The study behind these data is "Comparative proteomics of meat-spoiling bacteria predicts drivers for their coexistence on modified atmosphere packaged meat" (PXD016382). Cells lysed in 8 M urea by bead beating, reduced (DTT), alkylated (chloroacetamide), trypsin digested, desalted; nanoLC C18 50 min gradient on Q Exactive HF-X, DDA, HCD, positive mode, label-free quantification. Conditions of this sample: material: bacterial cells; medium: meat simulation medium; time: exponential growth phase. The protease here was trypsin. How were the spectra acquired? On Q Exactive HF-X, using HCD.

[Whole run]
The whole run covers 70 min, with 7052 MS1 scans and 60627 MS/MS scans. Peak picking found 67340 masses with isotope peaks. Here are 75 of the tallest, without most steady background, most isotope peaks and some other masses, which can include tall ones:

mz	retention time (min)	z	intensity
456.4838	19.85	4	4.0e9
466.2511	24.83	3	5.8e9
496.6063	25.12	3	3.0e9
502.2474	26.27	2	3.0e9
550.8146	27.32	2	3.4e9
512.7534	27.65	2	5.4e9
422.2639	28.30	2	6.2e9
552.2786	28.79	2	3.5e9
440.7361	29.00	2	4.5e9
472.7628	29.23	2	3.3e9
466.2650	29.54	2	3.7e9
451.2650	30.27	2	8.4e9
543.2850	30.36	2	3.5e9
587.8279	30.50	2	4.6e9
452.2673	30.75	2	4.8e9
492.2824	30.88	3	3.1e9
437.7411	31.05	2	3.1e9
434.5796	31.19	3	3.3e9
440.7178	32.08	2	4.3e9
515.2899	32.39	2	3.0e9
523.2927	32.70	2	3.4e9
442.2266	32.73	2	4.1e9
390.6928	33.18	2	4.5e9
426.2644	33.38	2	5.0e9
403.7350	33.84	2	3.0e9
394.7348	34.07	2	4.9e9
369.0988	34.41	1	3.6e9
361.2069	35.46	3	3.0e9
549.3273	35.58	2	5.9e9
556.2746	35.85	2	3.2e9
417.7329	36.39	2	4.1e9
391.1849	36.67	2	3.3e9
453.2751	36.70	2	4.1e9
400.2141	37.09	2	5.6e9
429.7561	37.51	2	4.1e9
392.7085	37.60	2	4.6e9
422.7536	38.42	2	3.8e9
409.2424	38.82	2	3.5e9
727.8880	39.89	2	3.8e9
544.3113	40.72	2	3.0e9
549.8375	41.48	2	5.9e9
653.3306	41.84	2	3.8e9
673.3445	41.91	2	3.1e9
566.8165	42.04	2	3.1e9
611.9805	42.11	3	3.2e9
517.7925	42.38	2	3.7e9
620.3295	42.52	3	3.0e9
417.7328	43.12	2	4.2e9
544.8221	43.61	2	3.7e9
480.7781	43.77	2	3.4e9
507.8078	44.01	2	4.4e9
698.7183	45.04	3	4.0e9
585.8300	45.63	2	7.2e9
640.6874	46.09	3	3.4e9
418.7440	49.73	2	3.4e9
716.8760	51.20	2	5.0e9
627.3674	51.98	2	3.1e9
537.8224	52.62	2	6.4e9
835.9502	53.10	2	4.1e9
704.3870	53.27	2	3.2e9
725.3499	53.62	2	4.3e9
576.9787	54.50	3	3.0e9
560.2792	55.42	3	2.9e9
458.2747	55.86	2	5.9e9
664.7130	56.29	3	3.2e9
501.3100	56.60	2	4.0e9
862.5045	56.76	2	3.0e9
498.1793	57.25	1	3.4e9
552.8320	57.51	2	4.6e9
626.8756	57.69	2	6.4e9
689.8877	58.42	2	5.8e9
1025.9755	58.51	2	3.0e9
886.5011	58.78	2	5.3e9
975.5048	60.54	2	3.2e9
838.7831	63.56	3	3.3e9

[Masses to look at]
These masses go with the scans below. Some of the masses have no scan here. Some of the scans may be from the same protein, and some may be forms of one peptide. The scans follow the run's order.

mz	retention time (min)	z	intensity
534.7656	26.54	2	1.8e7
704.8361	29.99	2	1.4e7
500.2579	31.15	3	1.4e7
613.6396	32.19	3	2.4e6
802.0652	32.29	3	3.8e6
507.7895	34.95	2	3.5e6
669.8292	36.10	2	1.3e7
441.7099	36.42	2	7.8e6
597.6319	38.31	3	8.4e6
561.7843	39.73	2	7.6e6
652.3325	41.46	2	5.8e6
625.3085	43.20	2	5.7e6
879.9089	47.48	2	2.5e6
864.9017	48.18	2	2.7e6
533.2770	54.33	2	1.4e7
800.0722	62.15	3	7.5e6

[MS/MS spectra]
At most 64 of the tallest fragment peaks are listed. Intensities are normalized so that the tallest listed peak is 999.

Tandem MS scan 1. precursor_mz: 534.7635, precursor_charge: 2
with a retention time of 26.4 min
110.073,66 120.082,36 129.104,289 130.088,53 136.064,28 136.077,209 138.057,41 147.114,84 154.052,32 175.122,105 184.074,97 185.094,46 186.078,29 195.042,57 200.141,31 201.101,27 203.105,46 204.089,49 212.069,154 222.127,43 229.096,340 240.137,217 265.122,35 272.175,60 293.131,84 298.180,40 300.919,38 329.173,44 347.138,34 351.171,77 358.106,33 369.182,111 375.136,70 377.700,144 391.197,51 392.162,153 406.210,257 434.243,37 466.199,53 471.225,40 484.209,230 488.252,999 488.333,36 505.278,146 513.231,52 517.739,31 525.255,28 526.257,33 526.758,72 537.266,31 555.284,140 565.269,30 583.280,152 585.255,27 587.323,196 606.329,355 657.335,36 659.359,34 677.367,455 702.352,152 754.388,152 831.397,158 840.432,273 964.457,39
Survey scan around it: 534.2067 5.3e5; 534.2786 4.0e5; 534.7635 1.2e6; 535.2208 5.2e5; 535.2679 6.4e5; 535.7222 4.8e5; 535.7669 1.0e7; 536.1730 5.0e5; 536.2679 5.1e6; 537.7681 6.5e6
Fragment ions: y1 +R = 175.122, y4 +GSS = 406.210, y5 +V = 505.278, y6 +T = 606.329, y7 +A = 677.367, y8 +Y = 840.432, b2 +NN = 229.096, b3 +Y = 392.162, y5-NH3 = 488.252, y7-H2O = 659.359, b2-NH3 = 212.069, b3-NH3 = 375.136, a2 = 201.101, immonium Y = 136.077
Putative peptide: NNYATVGSSR
Probability: 99%
From: Enterotoxin (KII88_03905, A0AB35FYU5)

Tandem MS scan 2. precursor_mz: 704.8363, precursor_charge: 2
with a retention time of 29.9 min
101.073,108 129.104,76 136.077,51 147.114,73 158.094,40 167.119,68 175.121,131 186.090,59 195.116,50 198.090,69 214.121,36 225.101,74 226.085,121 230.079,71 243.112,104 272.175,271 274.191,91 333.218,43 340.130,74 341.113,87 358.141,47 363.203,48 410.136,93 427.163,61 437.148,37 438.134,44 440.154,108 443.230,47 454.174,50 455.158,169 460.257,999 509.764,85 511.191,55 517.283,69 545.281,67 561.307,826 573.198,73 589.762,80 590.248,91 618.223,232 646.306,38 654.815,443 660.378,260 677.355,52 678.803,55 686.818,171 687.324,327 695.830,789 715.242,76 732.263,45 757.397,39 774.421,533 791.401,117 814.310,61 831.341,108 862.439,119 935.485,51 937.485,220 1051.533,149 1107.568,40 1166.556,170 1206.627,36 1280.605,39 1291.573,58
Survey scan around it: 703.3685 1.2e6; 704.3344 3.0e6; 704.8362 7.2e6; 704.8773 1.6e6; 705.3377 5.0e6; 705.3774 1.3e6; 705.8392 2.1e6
Fragment ions: y1 +R = 175.121, y3 +ST = 363.203, y4 +P = 460.257, y5 +T = 561.307, y6 +V = 660.378, y7 +N = 774.421, y8 +Y = 937.485, y9 +N = 1051.533, y10 +D = 1166.556, y11 +N = 1280.605, b2 +QN = 243.112, b3 +D = 358.141, y1-NH3 = 158.094, y4-NH3 = 443.230, y7-NH3 = 757.397, b2-H2O = 225.101, b2-NH3 = 226.085, b3-H2O = 340.130, b3-NH3 = 341.113, b4-H2O = 454.174, b4-NH3 = 455.158, b5-NH3 = 618.223, b6-NH3 = 732.263, b7-NH3 = 831.341, a1 = 101.073, prec-H2O++ = 695.830, internal NV = 214.121, internal ND = 230.079, immonium Y = 136.077
Putative peptide: QNDNYNVTPSTR
Probability: 99%
From: Enterotoxin (KII88_03905, A0AB35FYU5)

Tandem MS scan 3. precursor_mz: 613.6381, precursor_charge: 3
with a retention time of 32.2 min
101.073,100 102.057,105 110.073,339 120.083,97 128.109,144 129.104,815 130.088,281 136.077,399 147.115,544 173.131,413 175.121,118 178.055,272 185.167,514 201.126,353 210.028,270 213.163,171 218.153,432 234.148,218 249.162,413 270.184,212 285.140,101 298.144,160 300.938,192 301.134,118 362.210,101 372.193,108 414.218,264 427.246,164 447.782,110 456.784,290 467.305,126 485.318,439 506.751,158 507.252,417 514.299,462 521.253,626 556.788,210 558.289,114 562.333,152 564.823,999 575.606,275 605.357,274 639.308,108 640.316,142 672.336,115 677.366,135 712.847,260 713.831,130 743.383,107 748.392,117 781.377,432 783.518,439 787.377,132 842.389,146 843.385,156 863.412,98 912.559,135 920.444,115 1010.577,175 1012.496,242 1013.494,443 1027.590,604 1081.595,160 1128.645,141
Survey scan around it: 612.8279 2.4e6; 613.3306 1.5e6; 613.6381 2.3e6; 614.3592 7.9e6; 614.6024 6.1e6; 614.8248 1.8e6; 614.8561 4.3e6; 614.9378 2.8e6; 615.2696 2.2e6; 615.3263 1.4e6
Fragment ions: y1 +K = 147.115, y2 +S = 234.148, y3 +Q = 362.210, y5 +SI = 562.333, y6 +D = 677.366, y7 +A = 748.392, y8 +D = 863.412, y9 +G = 920.444, y12++ +NKD = 639.308, y13++ +F = 712.847, y14++ +H = 781.377, y14+++ = 521.253, y15+++ +Y = 575.606, b3 +IYH = 414.218, y1-H2O = 129.104, y1-NH3 = 130.088, a2 = 249.162, immonium Q = 101.073, immonium H = 110.073, immonium F = 120.083, immonium Y = 136.077
Putative peptide: IYHFNKDGDADSIQSK at M+1
Probability: 99%
From: Enterotoxin (KII88_03905, A0AB35FYU5)

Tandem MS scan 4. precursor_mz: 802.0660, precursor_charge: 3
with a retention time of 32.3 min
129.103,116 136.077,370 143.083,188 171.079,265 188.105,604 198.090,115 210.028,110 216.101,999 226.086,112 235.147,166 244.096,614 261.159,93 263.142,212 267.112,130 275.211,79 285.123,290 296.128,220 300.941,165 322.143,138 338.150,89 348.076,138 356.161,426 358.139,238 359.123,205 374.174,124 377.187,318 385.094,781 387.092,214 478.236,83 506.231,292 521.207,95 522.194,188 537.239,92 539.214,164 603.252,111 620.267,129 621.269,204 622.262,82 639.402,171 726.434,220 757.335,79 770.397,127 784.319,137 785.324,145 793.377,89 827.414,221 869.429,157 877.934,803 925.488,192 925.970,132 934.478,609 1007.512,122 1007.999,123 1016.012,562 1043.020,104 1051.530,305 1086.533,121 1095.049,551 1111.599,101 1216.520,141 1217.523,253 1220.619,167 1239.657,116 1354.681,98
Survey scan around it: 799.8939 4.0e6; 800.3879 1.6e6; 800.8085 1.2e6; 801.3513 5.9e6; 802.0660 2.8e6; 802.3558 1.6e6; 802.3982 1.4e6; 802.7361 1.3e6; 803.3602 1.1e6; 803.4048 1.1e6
Fragment ions: y2 +KK = 275.211, y5 +HNL = 639.402, y8 +NGD = 925.488, y10 +SV = 1111.599, y11 +Q = 1239.657, y12 +D = 1354.681, y14++ +NA = 770.397, y15++ +N = 827.414, y16++ +T = 877.934, y17++ +I = 934.478, y18++ +Y = 1016.012, y19++ +A = 1051.530, y20++ +S = 1095.049, b2 +NT = 216.101, b4 +SA = 374.174, b5 +Y = 537.239, y1-H2O = 129.103, y16-NH3++ = 869.429, y17-NH3++ = 925.970, y19-NH3++ = 1043.020, y20-NH3++ = 1086.533, b2-H2O = 198.090, b3-H2O = 285.123, b4-H2O = 356.161, a2 = 188.105, internal DQ = 244.096, internal SAY = 322.143, immonium Y = 136.077
Putative peptide: NTSAYITNNADQSVNGDHNLKK
Probability: 99%
From: Enterotoxin (KII88_03905, A0AB35FYU5)

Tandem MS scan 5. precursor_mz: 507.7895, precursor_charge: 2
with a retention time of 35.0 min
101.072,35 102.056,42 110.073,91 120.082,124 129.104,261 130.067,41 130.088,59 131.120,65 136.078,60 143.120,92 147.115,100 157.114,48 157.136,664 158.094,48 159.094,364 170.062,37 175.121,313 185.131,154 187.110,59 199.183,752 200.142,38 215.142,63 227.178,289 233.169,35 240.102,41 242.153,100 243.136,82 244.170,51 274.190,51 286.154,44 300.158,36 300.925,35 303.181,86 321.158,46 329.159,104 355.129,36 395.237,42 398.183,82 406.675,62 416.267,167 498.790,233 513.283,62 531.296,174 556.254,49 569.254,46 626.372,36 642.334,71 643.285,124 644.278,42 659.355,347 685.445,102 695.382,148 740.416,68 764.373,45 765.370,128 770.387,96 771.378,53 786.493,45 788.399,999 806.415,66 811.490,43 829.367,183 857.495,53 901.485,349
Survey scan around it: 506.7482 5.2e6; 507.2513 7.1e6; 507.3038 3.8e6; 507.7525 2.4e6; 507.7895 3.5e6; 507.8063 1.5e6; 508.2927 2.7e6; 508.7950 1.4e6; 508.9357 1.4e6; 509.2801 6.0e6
Fragment ions: y1 +R = 175.121, y2 +Q = 303.181, y3 +L = 416.267, y4 +D = 531.296, y5 +Q = 659.355, y6 +E = 788.399, y7 +L = 901.485, b2 +IL = 227.178, y1-NH3 = 158.094, y2-NH3 = 286.154, y4-H2O = 513.283, y5-NH3 = 642.334, y6-H2O = 770.387, y6-NH3 = 771.378, a2 = 199.183, internal LE-CO = 215.142, internal LQ = 242.153, internal LE = 243.136, immonium Q = 101.072, immonium E = 102.056
Putative peptide: ILEQDLQR
Probability: 99%
From: Enterotoxin (KII88_03905, A0AB35FYU5)
Likely also present: RGDAILNVR, charge 2, m/z 507.30; its peaks: y2 = 274.190, b3 = 329.159, b6 = 626.372, y6 = 685.445, b7 = 740.416, y8 = 857.495

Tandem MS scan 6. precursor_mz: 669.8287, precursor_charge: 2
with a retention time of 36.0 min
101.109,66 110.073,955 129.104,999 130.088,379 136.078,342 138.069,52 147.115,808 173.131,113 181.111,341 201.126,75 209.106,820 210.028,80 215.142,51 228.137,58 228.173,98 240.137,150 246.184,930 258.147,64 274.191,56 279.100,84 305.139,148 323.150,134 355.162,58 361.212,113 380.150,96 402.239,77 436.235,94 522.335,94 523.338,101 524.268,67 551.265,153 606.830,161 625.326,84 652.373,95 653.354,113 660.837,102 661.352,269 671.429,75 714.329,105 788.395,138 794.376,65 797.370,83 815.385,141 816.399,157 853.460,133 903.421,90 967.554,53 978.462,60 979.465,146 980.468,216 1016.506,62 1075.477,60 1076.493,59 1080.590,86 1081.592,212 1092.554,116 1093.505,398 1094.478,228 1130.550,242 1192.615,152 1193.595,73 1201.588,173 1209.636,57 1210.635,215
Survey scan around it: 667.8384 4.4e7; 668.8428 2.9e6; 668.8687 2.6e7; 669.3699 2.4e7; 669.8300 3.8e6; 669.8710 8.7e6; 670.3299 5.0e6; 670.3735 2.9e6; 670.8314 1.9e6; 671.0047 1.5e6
Fragment ions: y1 +K = 147.115, y2 +V = 246.184, y3 +D = 361.212, y5 +TY = 625.326, y6 +Y = 788.395, y7 +D = 903.421, y8 +L = 1016.506, y9 +N = 1130.550, y10 +A = 1201.588, b2 +HA = 209.106, b3 +N = 323.150, b4 +L = 436.235, b5 +D = 551.265, b6 +Y = 714.329, b7 +T = 815.385, y1-H2O = 129.104, y1-NH3 = 130.088, y2-H2O = 228.173, b3-H2O = 305.139, b7-H2O = 797.370, a2 = 181.111, internal NL = 228.137, internal DY = 279.100, internal DYT = 380.150, immonium K = 101.109, immonium H = 110.073, immonium Y = 136.078
Putative peptide: HANLDYTYDVK
Probability: 99%
From: a variant or close relative of Enterotoxin (KII88_03905, A0AB35FYU5)

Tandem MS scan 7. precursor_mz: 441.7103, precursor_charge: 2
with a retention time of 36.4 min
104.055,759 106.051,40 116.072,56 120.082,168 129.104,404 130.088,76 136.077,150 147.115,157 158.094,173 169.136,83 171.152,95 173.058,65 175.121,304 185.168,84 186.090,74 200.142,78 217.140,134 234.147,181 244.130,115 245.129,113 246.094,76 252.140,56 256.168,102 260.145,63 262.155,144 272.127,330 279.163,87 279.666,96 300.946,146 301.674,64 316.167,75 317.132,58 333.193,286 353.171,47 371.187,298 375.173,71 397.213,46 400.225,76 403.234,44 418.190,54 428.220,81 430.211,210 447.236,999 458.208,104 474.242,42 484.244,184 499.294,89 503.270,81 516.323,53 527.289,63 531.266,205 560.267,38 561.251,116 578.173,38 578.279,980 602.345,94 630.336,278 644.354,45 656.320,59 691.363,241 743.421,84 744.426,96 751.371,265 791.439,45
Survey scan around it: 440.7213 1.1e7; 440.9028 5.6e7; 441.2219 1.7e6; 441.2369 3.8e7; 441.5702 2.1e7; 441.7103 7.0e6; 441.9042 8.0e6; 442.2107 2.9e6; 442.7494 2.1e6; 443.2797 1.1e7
Fragment ions: none
Putative peptide: no confident match

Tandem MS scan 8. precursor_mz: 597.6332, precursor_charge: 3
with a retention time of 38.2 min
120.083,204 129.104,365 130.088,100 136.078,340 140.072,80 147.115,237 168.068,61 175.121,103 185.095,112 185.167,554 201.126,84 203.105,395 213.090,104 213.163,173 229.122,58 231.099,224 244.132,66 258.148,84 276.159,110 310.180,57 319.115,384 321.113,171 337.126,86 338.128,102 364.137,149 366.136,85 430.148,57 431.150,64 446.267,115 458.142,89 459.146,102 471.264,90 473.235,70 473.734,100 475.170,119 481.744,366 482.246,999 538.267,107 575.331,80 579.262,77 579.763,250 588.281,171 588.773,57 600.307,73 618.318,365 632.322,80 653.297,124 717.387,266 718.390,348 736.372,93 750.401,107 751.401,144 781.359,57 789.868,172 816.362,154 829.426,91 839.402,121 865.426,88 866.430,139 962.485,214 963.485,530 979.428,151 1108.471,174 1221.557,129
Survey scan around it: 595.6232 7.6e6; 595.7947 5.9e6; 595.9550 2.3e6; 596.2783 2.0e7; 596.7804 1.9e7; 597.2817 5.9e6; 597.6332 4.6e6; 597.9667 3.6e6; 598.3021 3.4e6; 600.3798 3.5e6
Fragment ions: y1 +K = 147.115, y2 +Y = 310.180, y4 +NN = 538.267, y5 +D = 653.297, y6 +Y = 816.362, y7 +Y = 979.428, y8 +E = 1108.471, y9 +L = 1221.557, y12++ +NDK = 789.868, y13++ +V = 839.402, b2 +IV = 213.163, y1-H2O = 129.104, y1-NH3 = 130.088, y12-NH3++ = 781.359, a2 = 185.167, internal NDKL = 471.264, immonium Y = 136.078
Putative peptide: IVNDKLEYYDNNYK
Probability: 99%
From: Enterotoxin (KII88_03905, A0AB35FYU5)

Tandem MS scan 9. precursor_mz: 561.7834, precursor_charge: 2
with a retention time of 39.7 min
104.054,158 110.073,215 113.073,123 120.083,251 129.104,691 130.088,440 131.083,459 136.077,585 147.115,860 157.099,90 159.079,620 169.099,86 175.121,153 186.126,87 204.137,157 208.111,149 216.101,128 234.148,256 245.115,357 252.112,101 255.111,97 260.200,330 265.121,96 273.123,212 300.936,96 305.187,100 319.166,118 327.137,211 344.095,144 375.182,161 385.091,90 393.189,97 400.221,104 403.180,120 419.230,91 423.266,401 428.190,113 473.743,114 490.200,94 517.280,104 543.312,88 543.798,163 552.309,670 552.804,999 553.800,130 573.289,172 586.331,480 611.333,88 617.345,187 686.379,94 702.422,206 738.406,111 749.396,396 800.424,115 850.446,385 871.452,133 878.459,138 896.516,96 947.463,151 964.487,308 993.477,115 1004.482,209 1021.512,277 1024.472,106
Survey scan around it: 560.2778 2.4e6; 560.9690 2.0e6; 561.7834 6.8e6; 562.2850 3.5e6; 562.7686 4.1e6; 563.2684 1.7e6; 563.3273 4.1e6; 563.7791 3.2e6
Fragment ions: y1 +K = 147.115, y2 +L = 260.200, y3 +Y = 423.266, y4 +Y = 586.331, y5 +Y = 749.396, y6 +T = 850.446, y7 +N = 964.487, y8 +G = 1021.512, b2 +TG = 159.079, b3 +N = 273.123, y1-H2O = 129.104, y1-NH3 = 130.088, y7-NH3 = 947.463, y7-H2O++ = 473.743, y8-NH3 = 1004.482, b3-H2O = 255.111, a2 = 131.083, internal NT = 216.101, internal TY = 265.121, internal YY = 327.137, internal TYY = 428.190, immonium Y = 136.077
Putative peptide: TGNTYYYLK
Probability: 99%
From: Enterotoxin (KII88_03905, A0AB35FYU5)

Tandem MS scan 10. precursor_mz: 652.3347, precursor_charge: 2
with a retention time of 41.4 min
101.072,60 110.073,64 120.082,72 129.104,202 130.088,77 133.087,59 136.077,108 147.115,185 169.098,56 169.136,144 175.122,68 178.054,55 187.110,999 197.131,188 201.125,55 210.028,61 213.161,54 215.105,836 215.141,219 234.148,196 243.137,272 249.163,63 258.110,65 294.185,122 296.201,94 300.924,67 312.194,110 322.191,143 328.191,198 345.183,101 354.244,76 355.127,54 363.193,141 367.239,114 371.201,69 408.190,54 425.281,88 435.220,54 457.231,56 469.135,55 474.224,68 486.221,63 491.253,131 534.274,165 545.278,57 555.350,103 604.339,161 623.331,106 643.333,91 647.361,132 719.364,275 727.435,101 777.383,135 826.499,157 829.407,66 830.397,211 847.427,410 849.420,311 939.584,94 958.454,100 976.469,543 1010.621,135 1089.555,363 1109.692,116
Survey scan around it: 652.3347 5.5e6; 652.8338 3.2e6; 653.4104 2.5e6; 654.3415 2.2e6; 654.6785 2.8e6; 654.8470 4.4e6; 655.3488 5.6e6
Fragment ions: y1 +K = 147.115, y2 +S = 234.148, y3 +E = 363.193, y4 +Q = 491.253, y5 +L = 604.339, y6 +D = 719.364, y7 +Q = 847.427, y8 +E = 976.469, y9 +L = 1089.555, y9++ = 545.278, b2 +DV = 215.105, b3 +L = 328.191, b4 +E = 457.231, y1-H2O = 129.104, y1-NH3 = 130.088, y3-H2O = 345.183, y4-NH3 = 474.224, y7-H2O = 829.407, y7-NH3 = 830.397, y8-H2O = 958.454, a2 = 187.110, internal VL = 213.161, internal LE-CO = 215.141, internal LE = 243.137, internal EQ = 258.110, immonium Q = 101.072
Putative peptide: DVLEQDLQESK
Probability: 90%
From: Enterotoxin (KII88_03905, A0AB35FYU5)

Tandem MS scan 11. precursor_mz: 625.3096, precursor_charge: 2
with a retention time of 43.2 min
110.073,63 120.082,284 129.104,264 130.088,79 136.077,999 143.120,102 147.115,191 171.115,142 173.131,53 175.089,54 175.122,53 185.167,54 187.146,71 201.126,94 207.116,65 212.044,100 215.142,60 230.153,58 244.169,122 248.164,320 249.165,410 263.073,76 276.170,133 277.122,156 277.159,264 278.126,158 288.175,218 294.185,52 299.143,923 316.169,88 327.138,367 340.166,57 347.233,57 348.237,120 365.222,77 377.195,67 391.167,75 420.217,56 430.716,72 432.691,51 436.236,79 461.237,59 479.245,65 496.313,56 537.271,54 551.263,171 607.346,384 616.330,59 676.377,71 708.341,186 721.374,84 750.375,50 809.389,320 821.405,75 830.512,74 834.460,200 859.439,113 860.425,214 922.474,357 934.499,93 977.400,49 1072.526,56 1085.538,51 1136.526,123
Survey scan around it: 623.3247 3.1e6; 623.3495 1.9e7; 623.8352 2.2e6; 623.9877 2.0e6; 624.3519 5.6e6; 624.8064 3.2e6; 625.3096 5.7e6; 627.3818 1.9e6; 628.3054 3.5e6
Fragment ions: y1 +K = 147.115, y2 +F = 294.185, y3 +A = 365.222, y5 +GD = 537.271, y7 +GN = 708.341, y8 +T = 809.389, y9 +L = 922.474, y10 +Y = 1085.538, b2 +YY = 327.138, y1-H2O = 129.104, y1-NH3 = 130.088, y2-NH3 = 277.159, a2 = 299.143, internal LT-CO = 187.146, internal LT = 215.142, internal GDAF = 391.167, immonium F = 120.082, immonium Y = 136.077
Putative peptide: YYLTGNGDAFK at M+1
Probability: 99%
From: a variant or close relative of Enterotoxin (KII88_03905, A0AB35FYU5)

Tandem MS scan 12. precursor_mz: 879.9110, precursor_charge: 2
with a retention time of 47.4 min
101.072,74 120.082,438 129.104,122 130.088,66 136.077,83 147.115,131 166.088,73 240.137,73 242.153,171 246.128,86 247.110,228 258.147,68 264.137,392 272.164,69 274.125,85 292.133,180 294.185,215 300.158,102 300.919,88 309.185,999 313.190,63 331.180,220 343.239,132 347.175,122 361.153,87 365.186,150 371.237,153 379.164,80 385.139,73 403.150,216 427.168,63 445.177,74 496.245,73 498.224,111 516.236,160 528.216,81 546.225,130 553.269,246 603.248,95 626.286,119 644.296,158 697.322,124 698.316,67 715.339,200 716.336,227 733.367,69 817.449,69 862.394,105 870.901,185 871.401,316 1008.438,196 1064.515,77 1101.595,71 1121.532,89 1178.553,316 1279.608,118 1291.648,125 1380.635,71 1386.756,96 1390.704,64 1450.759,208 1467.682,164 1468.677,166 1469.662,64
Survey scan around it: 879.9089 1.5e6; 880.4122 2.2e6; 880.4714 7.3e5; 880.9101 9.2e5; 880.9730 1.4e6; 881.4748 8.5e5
Fragment ions: y1 +K = 147.115, y2 +F = 294.185, y4 +SD = 496.245, y5 +G = 553.269, y6 +Y = 716.336, y8 +EY = 1008.438, y9 +L = 1121.532, y10 +G = 1178.553, y11 +T = 1279.608, y12 +T = 1380.635, y13 +S = 1467.682, b2 +QY = 292.133, b3 +S = 379.164, y1-H2O = 129.104, y1-NH3 = 130.088, y6-H2O = 698.316, b2-H2O = 274.125, b3-H2O = 361.153, b7-H2O = 733.367, b8-H2O = 862.394, a1 = 101.072, a2 = 264.137, prec-H2O++ = 870.901, prec-NH3++ = 871.401, internal TGL = 272.164, internal GLE = 300.158, immonium F = 120.082, immonium Y = 136.077, y13 M+1 = 1468.677
Putative peptide: QYSTTGLEYYGSDFK
Probability: 99%
From: Enterotoxin (KII88_03905, A0AB35FYU5)

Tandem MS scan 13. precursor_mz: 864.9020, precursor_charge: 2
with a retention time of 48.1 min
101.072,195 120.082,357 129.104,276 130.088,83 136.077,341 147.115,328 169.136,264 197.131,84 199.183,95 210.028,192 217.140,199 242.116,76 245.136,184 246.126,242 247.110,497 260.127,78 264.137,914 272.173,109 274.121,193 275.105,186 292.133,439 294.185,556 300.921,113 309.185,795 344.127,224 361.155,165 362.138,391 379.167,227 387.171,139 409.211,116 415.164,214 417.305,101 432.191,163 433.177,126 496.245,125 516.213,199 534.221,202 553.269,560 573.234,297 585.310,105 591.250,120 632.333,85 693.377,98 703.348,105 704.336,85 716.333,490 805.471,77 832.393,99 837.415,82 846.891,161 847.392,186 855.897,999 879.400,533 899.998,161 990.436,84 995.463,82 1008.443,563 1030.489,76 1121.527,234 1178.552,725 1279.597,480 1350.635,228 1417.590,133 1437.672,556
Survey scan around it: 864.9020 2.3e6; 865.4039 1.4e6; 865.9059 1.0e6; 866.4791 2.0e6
Fragment ions: y1 +K = 147.115, y2 +F = 294.185, y3 +D = 409.211, y4 +S = 496.245, y5 +G = 553.269, y6 +Y = 716.333, y7 +Y = 879.400, y8 +E = 1008.443, y9 +L = 1121.527, y10 +G = 1178.552, y11 +T = 1279.597, y12 +A = 1350.635, y13 +S = 1437.672, b2 +QY = 292.133, b3 +S = 379.167, y1-H2O = 129.104, y1-NH3 = 130.088, y8-H2O = 990.436, b2-H2O = 274.121, b2-NH3 = 275.105, b3-H2O = 361.155, b3-NH3 = 362.138, b4-H2O = 432.191, b4-NH3 = 433.177, b5-NH3 = 534.221, b6-NH3 = 591.250, b7-H2O = 703.348, b7-NH3 = 704.336, b8-H2O = 832.393, b9-H2O = 995.463, a1 = 101.072, a2 = 264.137, prec-H2O++ = 855.897, internal SAT-H2O = 242.116, internal SAT = 260.127, immonium F = 120.082, immonium Y = 136.077
Putative peptide: QYSATGLEYYGSDFK
Probability: 99%
From: Enterotoxin (KII88_03905, A0AB35FYU5)

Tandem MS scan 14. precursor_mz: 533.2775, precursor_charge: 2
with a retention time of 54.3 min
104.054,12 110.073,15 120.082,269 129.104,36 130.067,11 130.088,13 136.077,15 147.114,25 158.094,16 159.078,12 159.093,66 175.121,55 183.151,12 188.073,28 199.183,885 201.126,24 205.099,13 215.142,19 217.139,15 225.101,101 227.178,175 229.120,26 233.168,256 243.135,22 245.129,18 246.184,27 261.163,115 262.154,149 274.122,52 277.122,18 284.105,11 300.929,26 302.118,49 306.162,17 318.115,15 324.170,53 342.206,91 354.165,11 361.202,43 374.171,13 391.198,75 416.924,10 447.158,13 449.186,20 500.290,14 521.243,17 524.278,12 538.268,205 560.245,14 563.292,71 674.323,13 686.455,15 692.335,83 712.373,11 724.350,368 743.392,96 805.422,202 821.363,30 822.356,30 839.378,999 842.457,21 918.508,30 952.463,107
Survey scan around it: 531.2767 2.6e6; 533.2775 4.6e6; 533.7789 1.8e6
Fragment ions: y1 +R = 175.121, y2 +S = 262.154, y3 +E = 391.198, y4 +F = 538.268, y5 +W = 724.350, y6 +D = 839.378, y7 +I = 952.463, b2 +LI = 227.178, b3 +D = 342.206, y1-NH3 = 158.094, y2-NH3 = 245.129, y3-NH3 = 374.171, y4-NH3 = 521.243, y5-NH3++ = 354.165, y6-H2O = 821.363, y6-NH3 = 822.356, a2 = 199.183, prec-H2O++ = 524.278, internal ID-CO = 201.126, internal ID = 229.120, internal DW-CO = 274.122, internal FE = 277.122, internal DW = 302.118, internal DWF = 449.186, immonium F = 120.082, immonium W = 159.093
Putative peptide: LIDWFESR
Probability: 99%
From: Enterotoxin (KII88_03905, A0AB35FYU5)
Likely also present: FLLEGMEVK, charge 2, m/z 533.29; its peaks: y1 = 147.114, y2 = 246.184, b2 = 261.163, y5 = 563.292, y6 = 692.335, y7 = 805.422, y8 = 918.508

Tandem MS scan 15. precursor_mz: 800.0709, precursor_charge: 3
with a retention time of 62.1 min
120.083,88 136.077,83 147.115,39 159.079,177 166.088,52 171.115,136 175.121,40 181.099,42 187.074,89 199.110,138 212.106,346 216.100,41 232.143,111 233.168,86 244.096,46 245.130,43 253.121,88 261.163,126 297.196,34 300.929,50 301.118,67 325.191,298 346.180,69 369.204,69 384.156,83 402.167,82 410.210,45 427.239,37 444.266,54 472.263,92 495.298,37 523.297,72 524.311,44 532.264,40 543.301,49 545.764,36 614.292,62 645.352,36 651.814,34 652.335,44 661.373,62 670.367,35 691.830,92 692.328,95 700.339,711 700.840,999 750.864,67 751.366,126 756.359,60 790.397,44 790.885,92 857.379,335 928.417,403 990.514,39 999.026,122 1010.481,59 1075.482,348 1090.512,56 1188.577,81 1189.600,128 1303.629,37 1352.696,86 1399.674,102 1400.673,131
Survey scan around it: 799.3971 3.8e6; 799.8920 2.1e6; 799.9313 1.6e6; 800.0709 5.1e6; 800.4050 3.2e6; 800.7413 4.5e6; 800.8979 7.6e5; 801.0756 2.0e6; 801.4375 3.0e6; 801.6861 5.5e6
Fragment ions: y1 +K = 147.115, y4 +TYL = 524.311, y5 +H = 661.373, y11 = 1352.696, y16++ = 999.026, b2 +DA = 187.074, b3 +G = 244.096, b4 +G = 301.118, b5 +T = 402.167, y16-NH3++ = 990.514, b5-H2O = 384.156, a2 = 159.079, a3 = 216.100, immonium F = 120.083, immonium Y = 136.077
Putative peptide: DAGGTPFTWLYNTEAIHTYLK
Probability: 90%
From: Enterotoxin (KII88_03905, A0AB35FYU5)

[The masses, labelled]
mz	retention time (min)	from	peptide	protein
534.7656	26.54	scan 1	NNYATVGSSR	Enterotoxin (A0AB35FYU5)
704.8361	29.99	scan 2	QNDNYNVTPSTR	Enterotoxin (A0AB35FYU5)
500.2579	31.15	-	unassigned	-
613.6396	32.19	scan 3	IYHFNKDGDADSIQSK at M+1	Enterotoxin (A0AB35FYU5)
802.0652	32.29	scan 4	NTSAYITNNADQSVNGDHNLKK	Enterotoxin (A0AB35FYU5)
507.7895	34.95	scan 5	ILEQDLQR	Enterotoxin (A0AB35FYU5)
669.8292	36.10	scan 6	HANLDYTYDVK	a variant or close relative of Enterotoxin (A0AB35FYU5)
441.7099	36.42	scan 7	unassigned	-
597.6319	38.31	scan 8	IVNDKLEYYDNNYK	Enterotoxin (A0AB35FYU5)
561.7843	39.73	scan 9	TGNTYYYLK	Enterotoxin (A0AB35FYU5)
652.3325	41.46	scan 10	DVLEQDLQESK	Enterotoxin (A0AB35FYU5)
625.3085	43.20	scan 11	YYLTGNGDAFK at M+1	a variant or close relative of Enterotoxin (A0AB35FYU5)
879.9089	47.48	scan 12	QYSTTGLEYYGSDFK	Enterotoxin (A0AB35FYU5)
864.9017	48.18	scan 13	QYSATGLEYYGSDFK	Enterotoxin (A0AB35FYU5)
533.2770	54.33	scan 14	LIDWFESR	Enterotoxin (A0AB35FYU5)
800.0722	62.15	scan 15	DAGGTPFTWLYNTEAIHTYLK	Enterotoxin (A0AB35FYU5)

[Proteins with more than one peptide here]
- Scans 1, 2, 3, 4, 5, 6, 8, 9, 10, 11, 12, 13, 14 and 15: 14 peptides of Enterotoxin (KII88_03905, A0AB35FYU5) or of its close relatives.